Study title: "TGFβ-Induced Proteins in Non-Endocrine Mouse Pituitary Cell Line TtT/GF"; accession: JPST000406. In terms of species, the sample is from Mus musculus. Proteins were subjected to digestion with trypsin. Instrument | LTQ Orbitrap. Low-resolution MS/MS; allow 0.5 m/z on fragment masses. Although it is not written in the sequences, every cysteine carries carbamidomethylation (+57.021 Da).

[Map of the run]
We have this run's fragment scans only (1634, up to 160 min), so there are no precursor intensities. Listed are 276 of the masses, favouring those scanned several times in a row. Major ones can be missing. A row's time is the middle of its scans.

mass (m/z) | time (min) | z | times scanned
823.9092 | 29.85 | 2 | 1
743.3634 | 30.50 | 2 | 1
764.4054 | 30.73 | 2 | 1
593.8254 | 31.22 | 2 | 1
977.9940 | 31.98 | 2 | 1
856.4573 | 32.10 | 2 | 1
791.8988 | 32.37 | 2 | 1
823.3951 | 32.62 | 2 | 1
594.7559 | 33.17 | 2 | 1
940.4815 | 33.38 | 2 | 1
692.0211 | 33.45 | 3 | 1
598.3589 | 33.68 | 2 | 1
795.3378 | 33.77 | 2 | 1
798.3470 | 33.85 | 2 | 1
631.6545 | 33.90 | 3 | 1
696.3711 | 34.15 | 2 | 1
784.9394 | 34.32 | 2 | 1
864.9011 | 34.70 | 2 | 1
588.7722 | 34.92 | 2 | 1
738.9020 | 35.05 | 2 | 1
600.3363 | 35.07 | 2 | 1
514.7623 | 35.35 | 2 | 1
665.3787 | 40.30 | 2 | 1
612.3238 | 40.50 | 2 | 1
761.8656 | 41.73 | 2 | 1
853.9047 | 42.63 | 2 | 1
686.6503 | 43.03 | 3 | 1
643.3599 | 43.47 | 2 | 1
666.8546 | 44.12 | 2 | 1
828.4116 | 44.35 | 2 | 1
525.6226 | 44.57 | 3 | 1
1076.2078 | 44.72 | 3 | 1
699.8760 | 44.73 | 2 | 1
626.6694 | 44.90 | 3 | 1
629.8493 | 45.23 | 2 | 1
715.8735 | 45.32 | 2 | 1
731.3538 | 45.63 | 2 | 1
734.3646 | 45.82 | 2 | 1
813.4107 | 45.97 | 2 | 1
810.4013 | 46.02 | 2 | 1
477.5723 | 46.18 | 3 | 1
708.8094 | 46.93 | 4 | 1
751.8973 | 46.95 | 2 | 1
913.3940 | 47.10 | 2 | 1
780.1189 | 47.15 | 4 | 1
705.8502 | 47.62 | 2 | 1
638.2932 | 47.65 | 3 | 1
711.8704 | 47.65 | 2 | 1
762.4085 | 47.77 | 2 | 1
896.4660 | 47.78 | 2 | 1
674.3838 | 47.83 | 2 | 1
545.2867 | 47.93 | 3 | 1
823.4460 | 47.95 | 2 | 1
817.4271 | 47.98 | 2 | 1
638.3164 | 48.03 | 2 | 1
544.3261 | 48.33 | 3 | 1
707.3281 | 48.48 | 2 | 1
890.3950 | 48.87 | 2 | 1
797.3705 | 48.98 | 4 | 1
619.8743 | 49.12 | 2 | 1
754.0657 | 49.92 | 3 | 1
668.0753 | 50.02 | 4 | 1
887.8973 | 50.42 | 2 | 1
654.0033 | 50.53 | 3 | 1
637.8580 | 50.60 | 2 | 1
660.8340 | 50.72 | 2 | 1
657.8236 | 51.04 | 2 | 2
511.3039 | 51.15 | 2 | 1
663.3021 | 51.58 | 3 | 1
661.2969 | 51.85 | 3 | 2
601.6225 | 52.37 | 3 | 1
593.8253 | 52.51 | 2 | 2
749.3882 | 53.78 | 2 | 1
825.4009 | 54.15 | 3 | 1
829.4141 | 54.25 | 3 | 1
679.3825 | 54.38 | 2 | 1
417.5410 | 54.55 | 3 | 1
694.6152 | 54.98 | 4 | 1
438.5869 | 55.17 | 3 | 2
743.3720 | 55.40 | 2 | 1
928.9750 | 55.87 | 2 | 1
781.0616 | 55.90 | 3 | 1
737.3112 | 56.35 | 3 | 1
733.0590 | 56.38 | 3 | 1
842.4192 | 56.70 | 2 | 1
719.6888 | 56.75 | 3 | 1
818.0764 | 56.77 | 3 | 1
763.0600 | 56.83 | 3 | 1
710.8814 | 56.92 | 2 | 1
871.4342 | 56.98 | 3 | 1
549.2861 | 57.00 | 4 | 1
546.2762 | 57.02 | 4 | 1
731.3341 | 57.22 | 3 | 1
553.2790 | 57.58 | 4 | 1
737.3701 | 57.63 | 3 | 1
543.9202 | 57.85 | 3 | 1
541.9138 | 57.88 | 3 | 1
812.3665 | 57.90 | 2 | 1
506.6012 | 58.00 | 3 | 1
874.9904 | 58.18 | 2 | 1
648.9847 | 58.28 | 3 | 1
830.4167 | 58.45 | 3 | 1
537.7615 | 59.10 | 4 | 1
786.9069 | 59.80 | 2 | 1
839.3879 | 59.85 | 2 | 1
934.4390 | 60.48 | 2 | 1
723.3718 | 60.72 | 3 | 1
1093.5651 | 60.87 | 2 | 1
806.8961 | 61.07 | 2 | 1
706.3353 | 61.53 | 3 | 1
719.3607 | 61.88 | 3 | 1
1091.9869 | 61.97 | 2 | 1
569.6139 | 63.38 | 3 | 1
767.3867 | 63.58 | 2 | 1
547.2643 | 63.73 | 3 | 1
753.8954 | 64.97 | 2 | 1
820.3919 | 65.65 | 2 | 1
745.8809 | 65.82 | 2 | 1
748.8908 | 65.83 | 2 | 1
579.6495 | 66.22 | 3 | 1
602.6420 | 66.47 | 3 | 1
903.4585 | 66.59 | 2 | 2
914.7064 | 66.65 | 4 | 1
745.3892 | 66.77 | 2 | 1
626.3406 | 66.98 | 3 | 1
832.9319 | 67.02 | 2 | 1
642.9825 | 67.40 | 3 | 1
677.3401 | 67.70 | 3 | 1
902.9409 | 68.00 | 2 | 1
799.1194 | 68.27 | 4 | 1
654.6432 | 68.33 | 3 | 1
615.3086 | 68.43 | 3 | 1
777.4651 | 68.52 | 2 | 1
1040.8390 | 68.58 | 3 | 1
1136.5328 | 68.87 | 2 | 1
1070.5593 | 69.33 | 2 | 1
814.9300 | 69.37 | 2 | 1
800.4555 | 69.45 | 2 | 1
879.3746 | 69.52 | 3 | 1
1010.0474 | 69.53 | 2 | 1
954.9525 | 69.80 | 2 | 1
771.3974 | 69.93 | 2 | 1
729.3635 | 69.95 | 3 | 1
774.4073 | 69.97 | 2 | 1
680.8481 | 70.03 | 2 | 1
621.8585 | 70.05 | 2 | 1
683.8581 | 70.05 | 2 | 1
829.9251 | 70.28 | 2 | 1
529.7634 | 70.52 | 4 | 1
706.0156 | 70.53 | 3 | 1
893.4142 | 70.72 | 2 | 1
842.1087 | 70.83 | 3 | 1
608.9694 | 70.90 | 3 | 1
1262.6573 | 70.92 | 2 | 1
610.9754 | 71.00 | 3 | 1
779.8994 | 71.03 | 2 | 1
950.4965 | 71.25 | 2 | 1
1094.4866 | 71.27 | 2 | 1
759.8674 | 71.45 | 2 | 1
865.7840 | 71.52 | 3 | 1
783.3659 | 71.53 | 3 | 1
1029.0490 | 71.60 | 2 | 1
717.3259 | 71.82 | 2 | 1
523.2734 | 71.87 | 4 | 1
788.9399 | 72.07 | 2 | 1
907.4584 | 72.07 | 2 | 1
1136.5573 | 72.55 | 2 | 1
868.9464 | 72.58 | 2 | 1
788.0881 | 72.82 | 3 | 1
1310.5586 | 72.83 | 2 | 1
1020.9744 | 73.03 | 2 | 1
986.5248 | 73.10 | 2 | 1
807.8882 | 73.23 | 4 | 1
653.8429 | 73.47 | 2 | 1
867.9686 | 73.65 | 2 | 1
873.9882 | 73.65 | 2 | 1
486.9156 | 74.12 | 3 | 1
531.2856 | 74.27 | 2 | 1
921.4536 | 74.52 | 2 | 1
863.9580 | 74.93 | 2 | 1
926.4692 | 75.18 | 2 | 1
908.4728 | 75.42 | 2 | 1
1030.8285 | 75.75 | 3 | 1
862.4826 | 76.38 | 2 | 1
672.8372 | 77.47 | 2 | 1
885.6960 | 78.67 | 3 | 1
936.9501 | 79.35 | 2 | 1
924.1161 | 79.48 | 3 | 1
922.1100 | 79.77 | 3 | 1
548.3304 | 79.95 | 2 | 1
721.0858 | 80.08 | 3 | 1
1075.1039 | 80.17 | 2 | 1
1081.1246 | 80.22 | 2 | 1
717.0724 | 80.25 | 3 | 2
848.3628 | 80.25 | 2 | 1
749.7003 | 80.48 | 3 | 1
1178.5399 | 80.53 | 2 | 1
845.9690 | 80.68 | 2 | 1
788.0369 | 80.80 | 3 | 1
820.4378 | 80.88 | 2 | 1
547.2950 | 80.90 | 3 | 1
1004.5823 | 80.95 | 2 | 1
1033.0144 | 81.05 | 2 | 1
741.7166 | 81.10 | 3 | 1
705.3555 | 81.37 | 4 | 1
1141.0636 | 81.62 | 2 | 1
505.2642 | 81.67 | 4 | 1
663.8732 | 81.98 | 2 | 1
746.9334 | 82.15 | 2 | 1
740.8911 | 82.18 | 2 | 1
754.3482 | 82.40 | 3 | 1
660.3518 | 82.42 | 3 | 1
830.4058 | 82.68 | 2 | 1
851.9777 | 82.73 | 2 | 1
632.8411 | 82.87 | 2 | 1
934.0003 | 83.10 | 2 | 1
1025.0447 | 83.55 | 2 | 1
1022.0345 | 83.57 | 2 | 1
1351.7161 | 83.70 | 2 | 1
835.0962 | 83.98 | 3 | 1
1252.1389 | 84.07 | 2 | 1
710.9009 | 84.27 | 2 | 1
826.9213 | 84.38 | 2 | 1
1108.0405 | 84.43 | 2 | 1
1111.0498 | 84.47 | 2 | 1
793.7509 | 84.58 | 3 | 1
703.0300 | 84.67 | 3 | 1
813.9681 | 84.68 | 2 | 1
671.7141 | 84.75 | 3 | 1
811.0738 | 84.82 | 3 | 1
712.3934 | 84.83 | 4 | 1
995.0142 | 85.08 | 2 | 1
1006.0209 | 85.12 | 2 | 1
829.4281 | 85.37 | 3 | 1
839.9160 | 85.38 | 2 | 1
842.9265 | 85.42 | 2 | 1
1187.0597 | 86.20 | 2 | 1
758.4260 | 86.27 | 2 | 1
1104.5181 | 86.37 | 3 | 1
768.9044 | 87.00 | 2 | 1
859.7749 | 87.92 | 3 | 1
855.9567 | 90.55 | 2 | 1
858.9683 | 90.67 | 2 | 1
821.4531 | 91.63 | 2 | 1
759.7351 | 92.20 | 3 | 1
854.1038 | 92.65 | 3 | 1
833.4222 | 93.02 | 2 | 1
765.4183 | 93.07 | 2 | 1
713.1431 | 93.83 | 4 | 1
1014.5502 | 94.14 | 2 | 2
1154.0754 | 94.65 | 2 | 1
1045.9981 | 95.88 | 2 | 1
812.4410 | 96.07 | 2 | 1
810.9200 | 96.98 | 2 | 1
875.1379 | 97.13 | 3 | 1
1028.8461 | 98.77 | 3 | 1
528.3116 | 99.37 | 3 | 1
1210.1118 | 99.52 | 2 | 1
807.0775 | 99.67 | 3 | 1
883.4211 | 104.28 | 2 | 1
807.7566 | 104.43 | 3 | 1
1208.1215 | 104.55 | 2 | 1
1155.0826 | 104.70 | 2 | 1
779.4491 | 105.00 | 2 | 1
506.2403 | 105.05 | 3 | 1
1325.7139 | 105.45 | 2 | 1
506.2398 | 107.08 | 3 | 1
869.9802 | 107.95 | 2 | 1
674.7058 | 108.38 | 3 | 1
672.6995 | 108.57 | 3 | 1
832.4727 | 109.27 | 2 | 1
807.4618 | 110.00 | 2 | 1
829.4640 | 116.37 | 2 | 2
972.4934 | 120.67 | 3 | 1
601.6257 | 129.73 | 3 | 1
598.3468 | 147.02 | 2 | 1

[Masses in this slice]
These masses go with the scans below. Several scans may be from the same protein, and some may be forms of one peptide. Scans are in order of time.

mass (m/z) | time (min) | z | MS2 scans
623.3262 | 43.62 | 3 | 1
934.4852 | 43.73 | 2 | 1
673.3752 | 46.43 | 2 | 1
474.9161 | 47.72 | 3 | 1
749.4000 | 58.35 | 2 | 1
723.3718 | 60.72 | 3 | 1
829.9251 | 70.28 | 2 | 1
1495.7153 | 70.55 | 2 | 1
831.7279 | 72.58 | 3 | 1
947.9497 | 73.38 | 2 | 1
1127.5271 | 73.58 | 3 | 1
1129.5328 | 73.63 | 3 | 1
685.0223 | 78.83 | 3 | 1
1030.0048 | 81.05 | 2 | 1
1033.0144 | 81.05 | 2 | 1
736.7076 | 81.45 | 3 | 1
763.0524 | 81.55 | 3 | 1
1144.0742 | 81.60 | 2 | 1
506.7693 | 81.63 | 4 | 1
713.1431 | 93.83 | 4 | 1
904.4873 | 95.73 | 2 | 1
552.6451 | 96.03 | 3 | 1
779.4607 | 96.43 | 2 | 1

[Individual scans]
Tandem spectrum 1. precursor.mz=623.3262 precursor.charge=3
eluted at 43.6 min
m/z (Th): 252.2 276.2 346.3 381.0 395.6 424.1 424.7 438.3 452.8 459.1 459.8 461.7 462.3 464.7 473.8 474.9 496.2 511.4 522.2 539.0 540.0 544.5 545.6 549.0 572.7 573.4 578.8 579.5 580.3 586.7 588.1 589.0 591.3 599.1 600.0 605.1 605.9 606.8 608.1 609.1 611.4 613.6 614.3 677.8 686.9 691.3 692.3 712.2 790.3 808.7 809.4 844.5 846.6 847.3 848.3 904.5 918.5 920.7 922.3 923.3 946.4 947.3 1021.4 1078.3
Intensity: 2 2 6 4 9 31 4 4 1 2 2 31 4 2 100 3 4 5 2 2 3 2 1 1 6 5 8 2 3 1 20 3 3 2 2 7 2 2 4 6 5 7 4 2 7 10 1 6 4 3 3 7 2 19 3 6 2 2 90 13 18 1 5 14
Labelled peaks:
381.0 → y3 +EAR(+6.02)
496.2 → y4 +D
712.2 → y6 +SE
922.3 → y8 +PL
461.7 → y8^2
1021.4 → y9 +V
511.4 → y9^2
1078.3 → y10 +G
691.3 → b8
790.3 → b9 +V
395.6 → b9^2
847.3 → b10 +G
424.1 → b10^2
946.4 → b11 +V
473.8 → b11^2
522.2 → b12^2 +P
578.8 → b13^2 +L
686.9 → b15^2 +SE
808.7 → b17^2 +DE
844.5 → b18^2 +A
608.1 → y5-NH3
692.3 → b8 iso1
848.3 → b10 iso1
923.3 → y8 iso1
947.3 → b11 iso1
Match: HVSPAGAAVGVPLSEDEAR(+6.02) (99%)
From: Bifunctional purine biosynthesis protein ATIC (Atic, Q9CWJ9)

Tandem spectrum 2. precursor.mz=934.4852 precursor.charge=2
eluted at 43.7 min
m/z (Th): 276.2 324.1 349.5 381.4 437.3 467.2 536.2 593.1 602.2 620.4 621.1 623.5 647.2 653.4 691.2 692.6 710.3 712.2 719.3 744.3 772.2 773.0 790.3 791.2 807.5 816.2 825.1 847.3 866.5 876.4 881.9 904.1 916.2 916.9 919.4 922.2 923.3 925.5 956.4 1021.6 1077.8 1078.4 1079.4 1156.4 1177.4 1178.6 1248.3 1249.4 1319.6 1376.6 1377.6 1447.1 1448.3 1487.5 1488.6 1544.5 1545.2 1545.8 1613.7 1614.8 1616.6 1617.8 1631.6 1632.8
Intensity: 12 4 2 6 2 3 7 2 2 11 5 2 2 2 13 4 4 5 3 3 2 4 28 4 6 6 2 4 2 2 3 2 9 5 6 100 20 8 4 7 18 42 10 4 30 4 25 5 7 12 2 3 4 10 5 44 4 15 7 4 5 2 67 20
Same neutral mass as scan 1, at another charge and at about the same time. Shared peaks include that scan's b8, b9, b10, y6, y8, y9 and y10.
Labelled peaks:
712.2 → y6
922.2 → y8 +PL
1021.6 → y9 +V
1078.4 → y10 +G
1177.4 → y11 +V
1248.3 → y12 +A
1319.6 → y13 +A
1376.6 → y14 +G
1544.5 → y16 +PA
773.0 → y16^2
1631.6 → y17 +S
324.1 → b3 +HVS
620.4 → b7
691.2 → b8 +A
790.3 → b9 +V
847.3 → b10 +G
1156.4 → b13 +VPL
1487.5 → b16 +SED
1616.6 → b17 +E
1613.7 → y17-H2O
602.2 → b7-H2O
772.2 → b9-H2O
925.5 → precursor-H2O^2
791.2 → b9 iso1
923.3 → y8 iso1
1079.4 → y10 iso1
1178.6 → y11 iso1
1249.4 → y12 iso1
1377.6 → y14 iso1
1488.6 → b16 iso1
1617.8 → b17 iso1
1632.8 → y17 iso1
Match: HVSPAGAAVGVPLSEDEAR(+6.02) (99%)
From: Bifunctional purine biosynthesis protein ATIC (Atic, Q9CWJ9)

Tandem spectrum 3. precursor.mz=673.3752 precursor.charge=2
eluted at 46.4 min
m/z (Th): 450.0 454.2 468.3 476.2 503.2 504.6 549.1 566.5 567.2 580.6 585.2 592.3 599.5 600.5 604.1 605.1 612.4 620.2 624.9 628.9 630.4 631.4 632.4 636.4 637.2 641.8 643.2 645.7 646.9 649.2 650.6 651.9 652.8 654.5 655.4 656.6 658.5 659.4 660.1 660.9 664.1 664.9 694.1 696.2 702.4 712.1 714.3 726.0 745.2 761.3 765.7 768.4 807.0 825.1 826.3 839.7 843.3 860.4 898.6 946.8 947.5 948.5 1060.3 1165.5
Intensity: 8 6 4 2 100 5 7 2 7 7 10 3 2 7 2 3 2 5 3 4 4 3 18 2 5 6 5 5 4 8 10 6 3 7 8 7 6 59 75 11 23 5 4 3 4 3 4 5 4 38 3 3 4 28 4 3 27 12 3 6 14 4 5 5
Labelled peaks:
503.2 → y4
632.4 → y5 +E
761.3 → y6 +E
860.4 → y7 +V
947.5 → y8 +S
585.2 → b6
714.3 → b7 +E
843.3 → b8 +E
1165.5 → b11 +PPQ
468.3 → b5-H2O
664.1 → precursor-H2O^2
948.5 → y8 iso1
Match: VSVISVEEPPQR(+6.02) (99%)
From: Electron transfer flavoprotein subunit beta (Etfb, Q9DCW4)

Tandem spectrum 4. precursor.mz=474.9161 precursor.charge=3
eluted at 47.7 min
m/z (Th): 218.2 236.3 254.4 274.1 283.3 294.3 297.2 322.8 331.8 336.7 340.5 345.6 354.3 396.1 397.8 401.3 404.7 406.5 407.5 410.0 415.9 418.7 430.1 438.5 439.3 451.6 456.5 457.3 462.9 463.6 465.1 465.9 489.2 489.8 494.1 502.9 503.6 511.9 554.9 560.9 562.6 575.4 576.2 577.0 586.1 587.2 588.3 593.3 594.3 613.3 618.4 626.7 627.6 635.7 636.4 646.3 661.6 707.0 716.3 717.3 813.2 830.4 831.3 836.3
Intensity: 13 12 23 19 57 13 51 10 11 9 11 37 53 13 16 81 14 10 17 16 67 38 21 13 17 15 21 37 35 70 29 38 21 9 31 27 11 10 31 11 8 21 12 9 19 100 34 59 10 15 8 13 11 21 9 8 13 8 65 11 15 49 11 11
Labelled peaks:
401.3 → y3 +FTK(+6.02)
587.2 → y4 +W
294.3 → y4^2
716.3 → y5 +E
830.4 → y6 +N
415.9 → y6^2
465.1 → y7^2 +V
661.6 → y10^2 +K(+6.02)EE
494.1 → b4
593.3 → b5 +V
297.2 → b5^2
354.3 → b6^2 +N
836.3 → b7 +E
418.7 → b7^2
511.9 → b8^2 +W
635.7 → b10^2 +FT
218.2 → b2-H2O
588.3 → y4 iso1
717.3 → y5 iso1
831.3 → y6 iso1
Match: TK(+6.02)EEVNEWFTK(+6.02) (99%)
From: mRNA turnover protein 4 homolog (Mrto4, Q9D0I8)

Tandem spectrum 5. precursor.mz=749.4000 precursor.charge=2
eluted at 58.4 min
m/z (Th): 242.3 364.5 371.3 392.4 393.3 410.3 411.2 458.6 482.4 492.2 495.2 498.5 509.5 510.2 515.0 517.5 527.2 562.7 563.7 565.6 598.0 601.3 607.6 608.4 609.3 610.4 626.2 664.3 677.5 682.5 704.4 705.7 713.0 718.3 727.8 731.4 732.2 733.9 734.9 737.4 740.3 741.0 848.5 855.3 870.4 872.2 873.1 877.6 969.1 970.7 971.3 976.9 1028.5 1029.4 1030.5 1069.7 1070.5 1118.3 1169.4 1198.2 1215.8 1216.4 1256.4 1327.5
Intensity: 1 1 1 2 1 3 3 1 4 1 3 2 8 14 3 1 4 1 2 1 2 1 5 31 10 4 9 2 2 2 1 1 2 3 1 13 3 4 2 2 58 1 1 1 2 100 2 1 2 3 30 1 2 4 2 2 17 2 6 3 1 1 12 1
Labelled peaks:
872.2 → y7
971.3 → y8 +V
1070.5 → y9 +V
1169.4 → y10 +V
1256.4 → y11 +S
527.2 → b5
626.2 → b6 +V
410.3 → b4-H2O
510.2 → b5-NH3
608.4 → b6-H2O
740.3 → precursor-H2O^2
873.1 → y7 iso1
Match: QLSVVVPSYNEEK(+6.02) (99%)
From: Dolichyl-phosphate beta-glucosyltransferase (Alg5, Q9DB25)

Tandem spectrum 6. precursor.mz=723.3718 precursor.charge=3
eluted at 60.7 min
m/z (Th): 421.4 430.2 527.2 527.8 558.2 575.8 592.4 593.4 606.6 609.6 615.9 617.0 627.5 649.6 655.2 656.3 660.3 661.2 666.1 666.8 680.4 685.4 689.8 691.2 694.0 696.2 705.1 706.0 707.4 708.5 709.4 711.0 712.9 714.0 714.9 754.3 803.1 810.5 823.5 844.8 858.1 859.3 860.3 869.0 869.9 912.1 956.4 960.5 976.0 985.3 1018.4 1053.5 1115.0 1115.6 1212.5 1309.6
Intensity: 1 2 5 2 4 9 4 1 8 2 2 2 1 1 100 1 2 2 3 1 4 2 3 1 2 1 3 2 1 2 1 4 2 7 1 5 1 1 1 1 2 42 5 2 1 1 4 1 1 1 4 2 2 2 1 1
Labelled peaks:
661.2 → y5
1018.4 → y8 +PEM
558.2 → y9^2 +P
606.6 → y10^2 +P
655.2 → y11^2 +P
859.3 → b8
956.4 → b9 +P
1053.5 → b10 +P
527.2 → b10^2
575.8 → b11^2 +P
754.3 → b14^2 +PEM
860.3 → b8 iso1
Match: GGR(+6.02)PNEIEPPPPEMPPWQK(+6.02) (90%)
From: Protein FAM98A (Fam98a, Q3TJZ6) (or a close relative)

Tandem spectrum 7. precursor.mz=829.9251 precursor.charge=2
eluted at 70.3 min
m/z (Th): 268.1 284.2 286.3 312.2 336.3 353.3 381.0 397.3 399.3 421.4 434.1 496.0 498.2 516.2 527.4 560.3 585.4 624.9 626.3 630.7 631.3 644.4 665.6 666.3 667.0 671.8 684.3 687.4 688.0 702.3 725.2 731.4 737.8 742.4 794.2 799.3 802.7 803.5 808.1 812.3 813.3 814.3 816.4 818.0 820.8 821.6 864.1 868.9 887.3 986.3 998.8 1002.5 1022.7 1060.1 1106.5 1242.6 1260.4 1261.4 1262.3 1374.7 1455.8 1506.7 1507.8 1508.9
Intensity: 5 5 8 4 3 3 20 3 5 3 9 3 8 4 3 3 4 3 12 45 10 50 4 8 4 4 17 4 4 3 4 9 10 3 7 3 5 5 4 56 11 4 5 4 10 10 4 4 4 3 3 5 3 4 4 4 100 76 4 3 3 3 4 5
Labelled peaks:
284.2 → y2 +MK(+6.02)
397.3 → y3 +I
560.3 → y4 +Y
803.5 → y6 +NE
1106.5 → y9 +SSE
1260.4 → y11 +PG
630.7 → y11^2
737.8 → y13^2 +TL
286.3 → b3 +ALT
399.3 → b4 +L
1506.7 → b14
1002.5 → y8-NH3
1242.6 → y11-H2O
268.1 → b3-H2O
820.8 → precursor-H2O^2
1261.4 → y11 iso1
Match: ALTLPGSSENEYIMK(+6.02) (99%)
From: Exportin-2 (Cse1l, Q9ERK4)

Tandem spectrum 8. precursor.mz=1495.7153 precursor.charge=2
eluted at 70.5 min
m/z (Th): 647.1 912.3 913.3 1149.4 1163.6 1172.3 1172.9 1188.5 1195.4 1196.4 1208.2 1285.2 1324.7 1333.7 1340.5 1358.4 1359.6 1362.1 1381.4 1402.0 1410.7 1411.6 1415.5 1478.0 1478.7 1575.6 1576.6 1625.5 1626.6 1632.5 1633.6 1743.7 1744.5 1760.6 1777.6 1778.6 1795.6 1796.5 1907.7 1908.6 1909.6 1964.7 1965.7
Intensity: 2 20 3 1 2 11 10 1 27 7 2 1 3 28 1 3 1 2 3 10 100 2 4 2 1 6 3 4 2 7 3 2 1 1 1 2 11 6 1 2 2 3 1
Labelled peaks:
912.3 → y10
1195.4 → y13 +PGE
1381.4 → y15 +GE
1575.6 → y17 +PP
1632.5 → y18 +G
1964.7 → y21 +GFQ
1172.3 → y25^2
1333.7 → y29^2
1362.1 → y30^2 +G
1410.7 → y31^2 +P
1358.4 → b15
1415.5 → b16 +G
1795.6 → b20
1743.7 → y19-NH3
1163.6 → y25-H2O^2
1340.5 → b15-H2O
1778.6 → b20-NH3
1402.0 → y31-H2O^2 or y31-NH3^2
913.3 → y10 iso1
1196.4 → y13 iso1
1359.6 → b15 iso1
1576.6 → y17 iso1
1633.6 → y18 iso1
1796.5 → b20 iso1
1965.7 → y21 iso1
Match: GLPGPPGAPGPQGFQGPPGEPGEPGGSGPMGPR (99%)
From: Collagen alpha-1(I) chain (Col1a1, P11087)

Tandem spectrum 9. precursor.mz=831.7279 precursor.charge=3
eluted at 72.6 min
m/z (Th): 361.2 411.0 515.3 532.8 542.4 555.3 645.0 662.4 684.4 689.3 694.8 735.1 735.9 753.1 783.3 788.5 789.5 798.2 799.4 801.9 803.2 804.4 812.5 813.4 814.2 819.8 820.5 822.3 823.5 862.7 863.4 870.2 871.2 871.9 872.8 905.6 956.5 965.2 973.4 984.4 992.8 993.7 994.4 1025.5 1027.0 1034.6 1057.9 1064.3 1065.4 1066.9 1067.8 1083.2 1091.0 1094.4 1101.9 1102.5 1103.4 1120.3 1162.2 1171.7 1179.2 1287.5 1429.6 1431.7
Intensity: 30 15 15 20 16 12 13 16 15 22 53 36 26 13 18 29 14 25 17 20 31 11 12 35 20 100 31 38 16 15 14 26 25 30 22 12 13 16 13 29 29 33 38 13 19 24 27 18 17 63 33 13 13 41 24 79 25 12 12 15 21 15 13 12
Labelled peaks:
555.3 → y4
684.4 → y5 +E
783.3 → y6 +V
1064.3 → y9 +GHS
532.8 → y9^2
753.1 → y13^2
871.9 → y15^2 +HT
965.2 → y16^2 +W
993.7 → y17^2 +G
1066.9 → y18^2 +F
361.2 → b3 +CEA
1429.6 → b12
812.5 → b14^2 +GH
905.6 → b16^2 +SV
1034.6 → b18^2 +EE
1091.0 → b19^2 +L
735.1 → b13-H2O^2
1025.5 → b18-H2O^2
1162.2 → b20-H2O^2
1102.5 → b9 or y19^2
Match: CEAFGWHTIIVDGHSVEELCK(+6.02) (99%)
From: Transketolase (Tkt, P40142)

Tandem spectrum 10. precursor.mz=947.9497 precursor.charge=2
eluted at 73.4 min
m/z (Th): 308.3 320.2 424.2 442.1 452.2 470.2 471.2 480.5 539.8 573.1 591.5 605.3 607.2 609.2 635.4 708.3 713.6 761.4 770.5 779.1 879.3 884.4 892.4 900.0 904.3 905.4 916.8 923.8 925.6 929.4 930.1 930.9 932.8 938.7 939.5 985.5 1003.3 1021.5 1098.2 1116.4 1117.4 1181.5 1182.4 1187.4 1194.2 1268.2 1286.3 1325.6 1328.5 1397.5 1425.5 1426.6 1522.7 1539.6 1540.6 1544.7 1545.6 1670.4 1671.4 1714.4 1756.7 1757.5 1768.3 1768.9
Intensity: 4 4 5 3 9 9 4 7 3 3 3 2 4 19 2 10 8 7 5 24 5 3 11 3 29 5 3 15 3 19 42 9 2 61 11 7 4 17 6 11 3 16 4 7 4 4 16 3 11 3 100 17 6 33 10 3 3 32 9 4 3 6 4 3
Labelled peaks:
609.2 → y5
708.3 → y6 +V
892.4 → y8 +IA
1021.5 → y9 +E
1181.5 → y10 +C
1328.5 → y11 +F
1425.5 → y12 +P
1539.6 → y13 +N
770.5 → y13^2
879.3 → y15^2 +SM
470.2 → b4
1003.3 → b8
1116.4 → b9 +I
1187.4 → b10 +A
1286.3 → b11 +V
1544.7 → b13 +EE
1522.7 → y13-NH3
452.2 → b4-H2O
1397.5 → b12-H2O
442.1 → a4
938.7 → precursor-H2O^2
1117.4 → b9 iso1
1182.4 → y10 iso1
1426.6 → y12 iso1
1540.6 → y13 iso1
1545.6 → b13 iso1
Match: HSMNPFCEIAVEEAVR(+6.02) (99%)
From: Electron transfer flavoprotein subunit beta (Etfb, Q9DCW4)

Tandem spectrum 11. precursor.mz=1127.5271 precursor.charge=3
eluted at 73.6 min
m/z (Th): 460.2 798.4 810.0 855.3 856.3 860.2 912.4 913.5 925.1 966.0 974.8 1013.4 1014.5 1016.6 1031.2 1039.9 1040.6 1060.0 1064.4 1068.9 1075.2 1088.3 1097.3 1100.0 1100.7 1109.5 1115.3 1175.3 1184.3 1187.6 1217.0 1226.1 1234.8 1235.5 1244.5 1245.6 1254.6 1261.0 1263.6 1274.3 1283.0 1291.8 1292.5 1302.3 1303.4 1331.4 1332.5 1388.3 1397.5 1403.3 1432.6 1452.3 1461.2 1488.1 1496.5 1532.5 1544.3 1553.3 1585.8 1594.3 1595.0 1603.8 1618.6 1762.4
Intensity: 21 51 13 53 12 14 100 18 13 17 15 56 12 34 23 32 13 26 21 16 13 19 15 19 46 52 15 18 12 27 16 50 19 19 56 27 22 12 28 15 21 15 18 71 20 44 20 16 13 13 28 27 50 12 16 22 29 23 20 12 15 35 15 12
Labelled peaks:
460.2 → y4
798.4 → y7 +PLQ
855.3 → y8 +G
912.4 → y9 +G
1013.4 → y10 +T
1187.6 → y12 +SS
1244.5 → y13 +G
1432.6 → y15 +TS
1618.6 → y16 +W
810.0 → y16^2
925.1 → y18^2 +TE
1039.9 → y20^2 +TE
1261.0 → y25^2
860.2 → b7
1075.2 → b9 +SQ
1302.3 → b12 +AGV
1403.3 → b13 +T
1532.5 → b14 +E
974.8 → b17^2 +TEW
1068.9 → b19^2 +TS
1097.3 → b20^2 +G
1184.3 → b22^2 +SS
1234.8 → b23^2 +T
1263.6 → b24^2 +G
1291.8 → b25^2 +G
1397.5 → b27^2 +PL
1461.2 → b28^2 +Q
1496.5 → b29^2 +A
1553.3 → b30^2 +L
1603.8 → b31^2 +T
1226.1 → b23-H2O^2
1254.6 → b24-H2O^2
1283.0 → b25-H2O^2
1175.3 → b22-H2O^2 or a11
1331.4 → y14 or b26-H2O^2
1595.0 → b31-NH3^2 or b31-H2O^2
856.3 → y8 iso1
913.5 → y9 iso1
1014.5 → y10 iso1
1245.6 → y13 iso1
1303.4 → b12 iso1
Match: TEHNQSYSQAGVTETEWTSGSSTGGPLQALTR (99%)
From: Lamina-associated polypeptide 2, isoforms beta/delta/epsilon/gamma (Tmpo, Q61029)

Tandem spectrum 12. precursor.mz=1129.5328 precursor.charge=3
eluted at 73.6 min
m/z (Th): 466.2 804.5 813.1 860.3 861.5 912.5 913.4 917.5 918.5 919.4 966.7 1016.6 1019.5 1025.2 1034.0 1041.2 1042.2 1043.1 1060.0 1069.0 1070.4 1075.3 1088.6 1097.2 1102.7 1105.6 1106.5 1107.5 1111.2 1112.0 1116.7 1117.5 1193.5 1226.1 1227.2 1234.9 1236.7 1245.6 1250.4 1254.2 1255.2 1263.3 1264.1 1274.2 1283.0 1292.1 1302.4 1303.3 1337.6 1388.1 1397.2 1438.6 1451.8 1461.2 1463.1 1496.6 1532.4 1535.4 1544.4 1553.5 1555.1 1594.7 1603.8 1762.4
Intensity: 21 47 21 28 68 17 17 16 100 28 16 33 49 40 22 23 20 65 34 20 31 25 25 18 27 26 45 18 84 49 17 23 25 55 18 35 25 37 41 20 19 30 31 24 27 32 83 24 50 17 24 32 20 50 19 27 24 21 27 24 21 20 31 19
Compared with scan 11, this peptide measures about 6.02 Da heavier. Shared peaks include that scan's b23^2, b24^2, b25^2, b27^2, b28^2, b29^2, b30^2 and b31^2. Shifted by that mass: scan 11's y4 to 466.2, y7 to 804.5, y8 to 861.5, y9 to 918.5, y10 to 1019.5.
Labelled peaks:
466.2 → y4
804.5 → y7 +PLQ
861.5 → y8 +G
918.5 → y9 +G
1019.5 → y10 +T
1106.5 → y11 +S
1193.5 → y12 +S
1250.4 → y13 +G
1337.6 → y14 +S
1438.6 → y15 +T
813.1 → y16^2 +W
1043.1 → y20^2
1264.1 → y25^2
860.3 → b7
1075.3 → b9 +SQ
1302.4 → b12 +AGV
1532.4 → b14 +TE
1025.2 → b18^2
1069.0 → b19^2 +S
1097.2 → b20^2 +G
1234.9 → b23^2 +SST
1263.3 → b24^2 +G
1292.1 → b25^2 +G
1397.2 → b27^2 +PL
1461.2 → b28^2 +Q
1496.6 → b29^2 +A
1553.5 → b30^2 +L
1603.8 → b31^2 +T
1034.0 → y20-H2O^2
1016.6 → b18-H2O^2
1060.0 → b19-H2O^2
1226.1 → b23-H2O^2
1283.0 → b25-H2O^2
1388.1 → b27-H2O^2
1544.4 → b30-H2O^2
1594.7 → b31-H2O^2
1088.6 → b20-H2O^2 or y11-H2O
919.4 → y9 iso1
1107.5 → y11 iso1
1303.3 → b12 iso1
Match: TEHNQSYSQAGVTETEWTSGSSTGGPLQALTR(+6.02) (99%)
From: Lamina-associated polypeptide 2, isoforms beta/delta/epsilon/gamma (Tmpo, Q61029)

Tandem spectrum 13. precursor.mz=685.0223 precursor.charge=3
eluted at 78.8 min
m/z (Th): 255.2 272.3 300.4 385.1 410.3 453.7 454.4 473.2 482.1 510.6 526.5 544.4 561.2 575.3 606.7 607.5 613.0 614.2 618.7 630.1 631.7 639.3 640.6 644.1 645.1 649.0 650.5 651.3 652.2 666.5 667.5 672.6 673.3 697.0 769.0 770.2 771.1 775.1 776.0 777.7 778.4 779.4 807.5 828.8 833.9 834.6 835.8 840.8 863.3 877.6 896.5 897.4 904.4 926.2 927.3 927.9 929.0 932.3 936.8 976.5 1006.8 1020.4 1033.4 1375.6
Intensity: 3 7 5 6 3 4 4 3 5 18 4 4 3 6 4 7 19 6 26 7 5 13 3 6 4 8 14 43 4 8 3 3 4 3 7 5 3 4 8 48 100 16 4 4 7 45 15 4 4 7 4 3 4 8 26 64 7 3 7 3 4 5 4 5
Labelled peaks:
300.4 → y2 +FK(+6.02)
544.4 → y4 +PF
807.5 → y6 +EK(+6.02)
510.6 → y9^2 +GGV
575.3 → y10^2 +E
639.3 → y11^2 +Q
697.0 → y12^2 +D
778.4 → y13^2 +Y
834.6 → y14^2 +L
927.9 → y15^2 +W
976.5 → y16^2 +P
651.3 → y16^3
385.1 → b3 +TPW
904.4 → b7
1033.4 → b8 +E
1375.6 → b12
877.6 → b15^2 +K(+6.02)PF
Match: TPWLYDQEGGVEK(+6.02)PFFK(+6.02) (99%)
From: Pericentriolar material 1 protein (Pcm1, Q9R0L6)

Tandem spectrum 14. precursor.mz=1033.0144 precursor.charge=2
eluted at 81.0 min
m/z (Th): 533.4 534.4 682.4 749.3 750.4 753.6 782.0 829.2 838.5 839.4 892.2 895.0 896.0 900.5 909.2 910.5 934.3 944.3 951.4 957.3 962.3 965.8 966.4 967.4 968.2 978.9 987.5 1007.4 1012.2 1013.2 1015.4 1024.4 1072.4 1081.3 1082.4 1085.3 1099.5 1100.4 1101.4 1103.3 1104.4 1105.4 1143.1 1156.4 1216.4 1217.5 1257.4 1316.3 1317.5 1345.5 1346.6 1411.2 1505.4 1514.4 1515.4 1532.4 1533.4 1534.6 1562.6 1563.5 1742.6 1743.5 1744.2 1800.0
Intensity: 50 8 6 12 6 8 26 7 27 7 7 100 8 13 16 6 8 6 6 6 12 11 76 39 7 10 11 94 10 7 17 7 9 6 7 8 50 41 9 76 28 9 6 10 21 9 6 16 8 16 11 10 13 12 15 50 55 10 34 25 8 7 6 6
Labelled peaks:
533.4 → y5
749.3 → y7 +SE
909.2 → y8 +C
966.4 → y9 +G
1103.3 → y10 +H
1216.4 → y11 +L
1345.5 → y12 +E
1505.4 → y13 +C
753.6 → y13^2
1562.6 → y14 +G
782.0 → y14^2
838.5 → y15^2 +L
895.0 → y16^2 +L
962.3 → b8
1099.5 → b9 +H
1156.4 → b10 +G
1316.3 → b11 +C
1532.4 → b13 +SE
1742.6 → b15 +PL
900.5 → b16^2 +G
892.2 → y8-NH3
1085.3 → y10-H2O
829.2 → y15-H2O^2
944.3 → b8-H2O
1081.3 → b9-H2O
1514.4 → b13-H2O
934.3 → a8
534.4 → y5 iso1
750.4 → y7 iso1
967.4 → y9 iso1
1100.4 → b9 iso1
1104.4 → y10 iso1
1217.5 → y11 iso1
1346.6 → y12 iso1
1533.4 → b13 iso1
1563.5 → y14 iso1
1743.5 → b15 iso1
Match: FELLGCELHGCSEPLGLK(+6.02) (99%)
From: Lactadherin (Mfge8, P21956)

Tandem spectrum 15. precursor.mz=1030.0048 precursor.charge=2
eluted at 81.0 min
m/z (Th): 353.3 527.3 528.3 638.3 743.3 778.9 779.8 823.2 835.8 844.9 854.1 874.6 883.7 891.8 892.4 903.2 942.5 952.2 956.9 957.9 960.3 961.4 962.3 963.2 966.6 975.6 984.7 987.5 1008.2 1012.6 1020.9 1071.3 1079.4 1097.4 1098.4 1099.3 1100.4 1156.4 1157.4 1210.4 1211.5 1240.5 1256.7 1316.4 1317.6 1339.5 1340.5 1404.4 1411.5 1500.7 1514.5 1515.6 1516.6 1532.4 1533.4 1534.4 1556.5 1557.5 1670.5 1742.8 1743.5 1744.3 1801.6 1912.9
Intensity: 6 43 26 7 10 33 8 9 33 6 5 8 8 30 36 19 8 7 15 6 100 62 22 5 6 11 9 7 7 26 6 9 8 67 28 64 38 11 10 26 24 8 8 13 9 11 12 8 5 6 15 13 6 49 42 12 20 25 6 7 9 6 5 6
Against scan 14, this peptide measures about 6.02 Da lighter. The peaks in common include that scan's b8, b9, b10, b11 and b13. Moved by the same mass: scan 14's y5 to 527.3, y7 to 743.3, y8 to 903.2, y9 to 960.3, y10 to 1097.4.
Labelled peaks:
527.3 → y5
743.3 → y7 +SE
903.2 → y8 +C
960.3 → y9 +G
1097.4 → y10 +H
1210.4 → y11 +L
1339.5 → y12 +E
1556.5 → y14 +GC
778.9 → y14^2
835.8 → y15^2 +L
892.4 → y16^2 +L
962.3 → b8
1099.3 → b9 +H
1156.4 → b10 +G
1316.4 → b11 +C
1532.4 → b13 +SE
1912.9 → b17
638.3 → y6-H2O
1079.4 → y10-H2O
1514.5 → b13-H2O
956.9 → b17^2 or y17^2
1020.9 → precursor-H2O^2
961.4 → y9 iso1
963.2 → b8 iso1
1098.4 → y10 iso1
1100.4 → b9 iso1
1157.4 → b10 iso1
1211.5 → y11 iso1
1317.6 → b11 iso1
1515.6 → b13-H2O iso1
1533.4 → b13 iso1
Match: FELLGCELHGCSEPLGLK (99%)
From: Lactadherin (Mfge8, P21956)

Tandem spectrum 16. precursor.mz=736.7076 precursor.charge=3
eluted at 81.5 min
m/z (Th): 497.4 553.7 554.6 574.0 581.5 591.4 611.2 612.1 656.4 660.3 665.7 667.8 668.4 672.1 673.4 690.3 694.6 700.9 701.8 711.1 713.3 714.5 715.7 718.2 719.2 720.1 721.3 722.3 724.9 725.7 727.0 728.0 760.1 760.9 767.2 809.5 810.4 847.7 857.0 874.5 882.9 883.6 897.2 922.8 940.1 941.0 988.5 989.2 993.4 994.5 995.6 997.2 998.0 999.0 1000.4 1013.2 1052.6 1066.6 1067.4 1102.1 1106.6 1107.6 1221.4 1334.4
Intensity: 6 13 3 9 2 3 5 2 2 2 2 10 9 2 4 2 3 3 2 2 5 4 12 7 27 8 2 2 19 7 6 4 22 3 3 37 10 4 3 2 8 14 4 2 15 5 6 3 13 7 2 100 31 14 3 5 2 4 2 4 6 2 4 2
Labelled peaks:
993.4 → y8
1106.6 → y9 +L
553.7 → y9^2
667.8 → y11^2 +LD
760.1 → y13^2 +AI
809.5 → y14^2 +V
940.1 → y16^2 +NF
997.2 → y17^2 +N
591.4 → b5
690.3 → b6 +V
874.5 → b8 +AI
715.7 → y12-H2O^2
882.9 → b16^2 or y15^2
994.5 → y8 iso1
1107.6 → y9 iso1
Match: SQNNFVAILDLPEGEHQYK(+6.02) (99%)
From: 5'-AMP-activated protein kinase subunit beta-1 (Prkab1, Q9R078)

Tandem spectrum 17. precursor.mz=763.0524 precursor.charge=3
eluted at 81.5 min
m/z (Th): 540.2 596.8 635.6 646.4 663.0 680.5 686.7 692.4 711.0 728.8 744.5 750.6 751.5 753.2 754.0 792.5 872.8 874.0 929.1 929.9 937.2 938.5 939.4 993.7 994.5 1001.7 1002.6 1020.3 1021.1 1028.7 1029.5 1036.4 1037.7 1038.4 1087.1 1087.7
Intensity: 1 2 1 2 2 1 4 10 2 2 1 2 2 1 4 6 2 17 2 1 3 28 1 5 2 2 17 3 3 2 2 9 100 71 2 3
Labelled peaks:
596.8 → y10^2
792.5 → y13^2 +YEV
874.0 → y14^2 +Y
938.5 → y15^2 +E
1002.6 → y16^2 +Q
1037.7 → y17^2 +A
692.4 → y17^3
1087.7 → y18^2 +V
Match: LVAQEYYEVLDHCSSILNK(+6.02) (99%)
From: AH receptor-interacting protein (Aip, O08915)

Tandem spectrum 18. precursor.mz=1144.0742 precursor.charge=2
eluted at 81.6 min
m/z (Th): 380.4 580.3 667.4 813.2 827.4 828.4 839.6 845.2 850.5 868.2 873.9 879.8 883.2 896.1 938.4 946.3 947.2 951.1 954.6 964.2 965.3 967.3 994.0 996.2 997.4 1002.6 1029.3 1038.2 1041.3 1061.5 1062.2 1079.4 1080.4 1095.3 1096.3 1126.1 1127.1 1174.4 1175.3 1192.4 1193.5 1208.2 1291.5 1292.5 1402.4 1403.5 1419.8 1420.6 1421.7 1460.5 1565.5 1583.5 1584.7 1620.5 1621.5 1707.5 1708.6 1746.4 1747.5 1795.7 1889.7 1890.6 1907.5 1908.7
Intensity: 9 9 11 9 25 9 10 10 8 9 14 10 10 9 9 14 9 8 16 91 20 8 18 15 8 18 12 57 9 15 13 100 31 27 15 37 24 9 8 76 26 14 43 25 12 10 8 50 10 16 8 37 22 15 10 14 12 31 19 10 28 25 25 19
The same neutral mass as scan 17, at another charge and at about the same time. The peaks in common include scan 17's y14^2, y15^2 and y17^2.
Labelled peaks:
964.2 → y8
1079.4 → y9 +D
1192.4 → y10 +L
1291.5 → y11 +V
1420.6 → y12 +E
1583.5 → y13 +Y
1746.4 → y14 +Y
873.9 → y14^2
938.4 → y15^2 +E
1038.2 → y17^2 +AQ
996.2 → b8
1095.3 → b9 +V
1460.5 → b12 +LDH
1620.5 → b13 +C
1707.5 → b14 +S
1907.5 → b16 +SI
946.3 → y8-H2O
1174.4 → y10-H2O
1565.5 → y13-H2O
1889.7 → b16-H2O
947.2 → y8-H2O iso1
965.3 → y8 iso1
997.4 → b8 iso1
1080.4 → y9 iso1
1096.3 → b9 iso1
1193.5 → y10 iso1
1292.5 → y11 iso1
1421.7 → y12 iso1
1584.7 → y13 iso1
1621.5 → b13 iso1
1708.6 → b14 iso1
1747.5 → y14 iso1
1908.7 → b16 iso1
Match: LVAQEYYEVLDHCSSILNK(+6.02) (99%)
From: AH receptor-interacting protein (Aip, O08915)

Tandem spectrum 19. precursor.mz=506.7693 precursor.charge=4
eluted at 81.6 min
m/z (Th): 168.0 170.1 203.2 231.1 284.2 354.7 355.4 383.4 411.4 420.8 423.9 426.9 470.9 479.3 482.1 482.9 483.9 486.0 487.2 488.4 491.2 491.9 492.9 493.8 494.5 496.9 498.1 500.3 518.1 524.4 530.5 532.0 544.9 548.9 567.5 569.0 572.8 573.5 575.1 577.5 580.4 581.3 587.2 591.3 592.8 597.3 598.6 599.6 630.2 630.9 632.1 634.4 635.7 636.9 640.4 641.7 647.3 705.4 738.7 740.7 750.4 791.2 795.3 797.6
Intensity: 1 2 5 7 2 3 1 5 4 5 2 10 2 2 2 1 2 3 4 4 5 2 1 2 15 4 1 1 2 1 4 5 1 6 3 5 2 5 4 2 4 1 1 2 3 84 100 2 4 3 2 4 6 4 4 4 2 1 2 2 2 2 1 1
Labelled peaks:
580.4 → y10^2
494.5 → y13^3 +AHI
598.6 → y16^3 +AEI
231.1 → b2 +TE
640.4 → b12^2
597.3 → b6-H2O
203.2 → a2
Match: TEAEIAHIALETLEGHQR(+6.02) (99%)
From: Flotillin-1 (Flot1, O08917)

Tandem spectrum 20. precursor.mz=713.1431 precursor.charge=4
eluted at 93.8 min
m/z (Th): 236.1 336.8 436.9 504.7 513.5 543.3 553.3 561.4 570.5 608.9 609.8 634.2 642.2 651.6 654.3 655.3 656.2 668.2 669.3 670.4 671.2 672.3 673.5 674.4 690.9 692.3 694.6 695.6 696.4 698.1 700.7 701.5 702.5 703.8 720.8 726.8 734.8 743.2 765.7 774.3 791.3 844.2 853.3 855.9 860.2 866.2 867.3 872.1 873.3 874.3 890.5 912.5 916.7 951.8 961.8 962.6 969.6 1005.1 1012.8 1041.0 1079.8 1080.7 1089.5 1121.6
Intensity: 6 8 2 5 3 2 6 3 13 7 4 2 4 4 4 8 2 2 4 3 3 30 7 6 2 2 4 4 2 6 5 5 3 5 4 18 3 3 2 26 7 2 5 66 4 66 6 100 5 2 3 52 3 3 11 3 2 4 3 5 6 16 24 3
Labelled peaks:
890.5 → y7
774.3 → y13^2
855.9 → y14^2 +Y
912.5 → y15^2 +L
961.8 → y16^2 +V
1041.0 → y18^2 +GT
726.8 → y19^3 +P
872.1 → y23^3
236.1 → b2 +TK(+6.02)
570.5 → b11^2
866.2 → y23-H2O^3
1121.6 → b11-H2O
655.3 → b6-NH3 or y5-NH3
672.3 → y5 or b6
1080.7 → b20-H2O^2 or y19-H2O^2
1089.5 → y19^2 or b20^2
Match: TK(+6.02)PPLEPGTVLYEAELSQFAEDIR(+6.02)K(+6.02) (99%)
From: Protein Niban 1 (Niban1, Q3UW53)

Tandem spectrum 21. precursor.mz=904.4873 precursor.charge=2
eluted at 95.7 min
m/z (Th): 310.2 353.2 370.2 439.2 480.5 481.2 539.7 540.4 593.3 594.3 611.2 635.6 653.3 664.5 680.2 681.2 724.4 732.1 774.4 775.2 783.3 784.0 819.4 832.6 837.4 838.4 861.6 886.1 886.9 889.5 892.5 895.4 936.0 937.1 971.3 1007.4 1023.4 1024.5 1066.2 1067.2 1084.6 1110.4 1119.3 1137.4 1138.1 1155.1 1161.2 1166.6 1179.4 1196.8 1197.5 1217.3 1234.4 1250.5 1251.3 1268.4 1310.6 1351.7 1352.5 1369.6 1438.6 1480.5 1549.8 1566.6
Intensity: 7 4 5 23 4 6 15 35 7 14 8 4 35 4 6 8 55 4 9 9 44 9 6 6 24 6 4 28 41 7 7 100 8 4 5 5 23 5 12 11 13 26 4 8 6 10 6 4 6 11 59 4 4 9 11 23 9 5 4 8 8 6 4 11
Labelled peaks:
310.2 → y2 +ER(+6.02)
439.2 → y3 +E
540.4 → y4 +T
653.3 → y5 +L
724.4 → y6 +A
837.4 → y7 +L
1023.4 → y8 +W
1110.4 → y9 +S
1197.5 → y10 +S
1310.6 → y11 +L
1438.6 → y12 +Q
1566.6 → y13 +Q
370.2 → b3 +QLQ
611.2 → b5 +QL
971.3 → b8 +SSW
1084.6 → b9 +L
1268.4 → b11 +AL
1369.6 → b12 +T
819.4 → y7-H2O
1179.4 → y10-H2O
1549.8 → y13-NH3
353.2 → b3-NH3
481.2 → b4-NH3
593.3 → b5-H2O
594.3 → b5-NH3
680.2 → b6-H2O
681.2 → b6-NH3
1250.5 → b11-H2O
1351.7 → b12-H2O
895.4 → precursor-H2O^2
838.4 → y7 iso1
1024.5 → y8 iso1
1352.5 → b12-H2O iso1
Match: QLQQLSSWLALTEER(+6.02) (99%)
From: Utrophin (Utrn, E9Q6R7)

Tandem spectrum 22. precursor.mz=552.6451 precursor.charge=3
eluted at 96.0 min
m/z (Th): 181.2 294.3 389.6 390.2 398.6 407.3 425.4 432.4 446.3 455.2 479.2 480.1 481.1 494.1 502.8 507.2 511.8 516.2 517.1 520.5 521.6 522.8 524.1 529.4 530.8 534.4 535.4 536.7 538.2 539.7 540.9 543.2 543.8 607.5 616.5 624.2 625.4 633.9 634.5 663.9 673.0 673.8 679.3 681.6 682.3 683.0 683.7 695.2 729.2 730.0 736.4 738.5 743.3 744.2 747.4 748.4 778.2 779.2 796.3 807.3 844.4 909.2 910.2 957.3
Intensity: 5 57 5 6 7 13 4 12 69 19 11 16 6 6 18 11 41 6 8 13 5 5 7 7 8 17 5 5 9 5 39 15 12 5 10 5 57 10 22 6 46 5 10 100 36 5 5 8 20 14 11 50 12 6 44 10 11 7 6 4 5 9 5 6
Labelled peaks:
181.2 → y1 +R(+6.02)
294.3 → y2 +L
407.3 → y3 +L
520.5 → y4 +L
634.5 → y5 +N
747.4 → y6 +L
517.1 → y9^2 +ATL
624.2 → b6
796.3 → b8 +AT
398.6 → b8^2
455.2 → b9^2 +L
511.8 → b10^2 +L
625.4 → b12^2 +NL
681.6 → b13^2 +L
738.5 → b14^2 +L
446.3 → b9-H2O^2
502.8 → b10-H2O^2
673.0 → b13-H2O^2
616.5 → y5-H2O or b12-H2O^2
521.6 → y4 iso1
748.4 → y6 iso1
Match: HDADGQATLLNLLLR(+6.02) (99%)
From: 26S proteasome non-ATPase regulatory subunit 3 (Psmd3, P14685)

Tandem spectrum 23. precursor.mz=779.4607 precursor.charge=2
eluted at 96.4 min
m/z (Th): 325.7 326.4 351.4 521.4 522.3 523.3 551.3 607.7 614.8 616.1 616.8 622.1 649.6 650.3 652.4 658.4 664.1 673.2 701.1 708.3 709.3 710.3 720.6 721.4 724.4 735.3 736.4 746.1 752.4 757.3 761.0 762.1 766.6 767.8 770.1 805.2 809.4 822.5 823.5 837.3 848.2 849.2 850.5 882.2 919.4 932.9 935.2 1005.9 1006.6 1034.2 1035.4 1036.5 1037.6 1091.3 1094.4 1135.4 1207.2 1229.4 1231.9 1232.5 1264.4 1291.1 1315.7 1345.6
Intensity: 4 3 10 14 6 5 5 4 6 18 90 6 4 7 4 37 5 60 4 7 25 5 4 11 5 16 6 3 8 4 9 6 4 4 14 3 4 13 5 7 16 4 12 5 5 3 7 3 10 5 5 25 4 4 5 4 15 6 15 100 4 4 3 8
Labelled peaks:
351.4 → y3 +GLR(+6.02)
521.4 → y5 +GL
650.3 → y6 +E
721.4 → y7 +A
850.5 → y8 +E
1036.5 → y9 +W
1232.5 → y11 +PV
616.8 → y11^2
1345.6 → y12 +L
673.2 → y12^2
326.4 → b3 +VLL
708.3 → b6 +PVW
837.3 → b7 +E
1094.4 → b10 +AEG
1264.4 → b12 +LG
809.4 → a7
770.1 → precursor-H2O^2
Match: VLLPVWEAEGLGLR(+6.02) (99%)
From: E3 ubiquitin-protein ligase HECTD3 (Hectd3, Q3U487)

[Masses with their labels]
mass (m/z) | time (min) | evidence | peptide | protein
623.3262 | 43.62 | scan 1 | HVSPAGAAVGVPLSEDEAR(+6.02) | Atic
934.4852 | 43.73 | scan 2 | HVSPAGAAVGVPLSEDEAR(+6.02) | Atic
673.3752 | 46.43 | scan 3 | VSVISVEEPPQR(+6.02) | Etfb
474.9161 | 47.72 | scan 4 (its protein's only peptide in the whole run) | TK(+6.02)EEVNEWFTK(+6.02) | Mrto4 (rests on one peptide)
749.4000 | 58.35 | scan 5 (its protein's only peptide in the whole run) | QLSVVVPSYNEEK(+6.02) | Alg5 (rests on one peptide)
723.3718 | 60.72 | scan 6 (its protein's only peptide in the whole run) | GGR(+6.02)PNEIEPPPPEMPPWQK(+6.02) | Fam98a (or a close relative) (rests on one peptide)
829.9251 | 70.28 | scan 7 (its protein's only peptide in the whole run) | ALTLPGSSENEYIMK(+6.02) | Cse1l (rests on one peptide)
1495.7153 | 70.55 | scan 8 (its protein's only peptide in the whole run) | GLPGPPGAPGPQGFQGPPGEPGEPGGSGPMGPR | Col1a1 (rests on one peptide)
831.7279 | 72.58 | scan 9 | CEAFGWHTIIVDGHSVEELCK(+6.02) | Tkt
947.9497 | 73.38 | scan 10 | HSMNPFCEIAVEEAVR(+6.02) | Etfb
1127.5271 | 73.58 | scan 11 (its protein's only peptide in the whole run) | TEHNQSYSQAGVTETEWTSGSSTGGPLQALTR | Tmpo (rests on one peptide)
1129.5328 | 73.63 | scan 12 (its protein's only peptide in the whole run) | TEHNQSYSQAGVTETEWTSGSSTGGPLQALTR(+6.02) | Tmpo (rests on one peptide)
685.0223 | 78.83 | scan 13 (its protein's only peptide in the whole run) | TPWLYDQEGGVEK(+6.02)PFFK(+6.02) | Pcm1 (rests on one peptide)
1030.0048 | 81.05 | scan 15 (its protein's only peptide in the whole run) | FELLGCELHGCSEPLGLK | Mfge8 (rests on one peptide)
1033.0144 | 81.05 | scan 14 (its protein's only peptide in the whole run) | FELLGCELHGCSEPLGLK(+6.02) | Mfge8 (rests on one peptide)
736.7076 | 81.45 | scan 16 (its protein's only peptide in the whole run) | SQNNFVAILDLPEGEHQYK(+6.02) | Prkab1 (rests on one peptide)
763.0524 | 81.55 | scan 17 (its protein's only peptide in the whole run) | LVAQEYYEVLDHCSSILNK(+6.02) | Aip (rests on one peptide)
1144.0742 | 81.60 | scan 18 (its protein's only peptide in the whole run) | LVAQEYYEVLDHCSSILNK(+6.02) | Aip (rests on one peptide)
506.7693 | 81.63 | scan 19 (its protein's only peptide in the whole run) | TEAEIAHIALETLEGHQR(+6.02) | Flot1 (rests on one peptide)
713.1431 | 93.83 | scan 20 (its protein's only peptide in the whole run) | TK(+6.02)PPLEPGTVLYEAELSQFAEDIR(+6.02)K(+6.02) | Niban1 (rests on one peptide)
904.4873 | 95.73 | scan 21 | QLQQLSSWLALTEER(+6.02) | Utrn
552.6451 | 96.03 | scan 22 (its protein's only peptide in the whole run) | HDADGQATLLNLLLR(+6.02) | Psmd3 (rests on one peptide)
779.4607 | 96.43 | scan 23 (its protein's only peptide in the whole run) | VLLPVWEAEGLGLR(+6.02) | Hectd3 (rests on one peptide)

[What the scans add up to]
- Scans 3 and 10: 2 peptides of Electron transfer flavoprotein subunit beta (Etfb, Q9DCW4). These scans cover residues 36-51 and 222-233 of its 255 residues.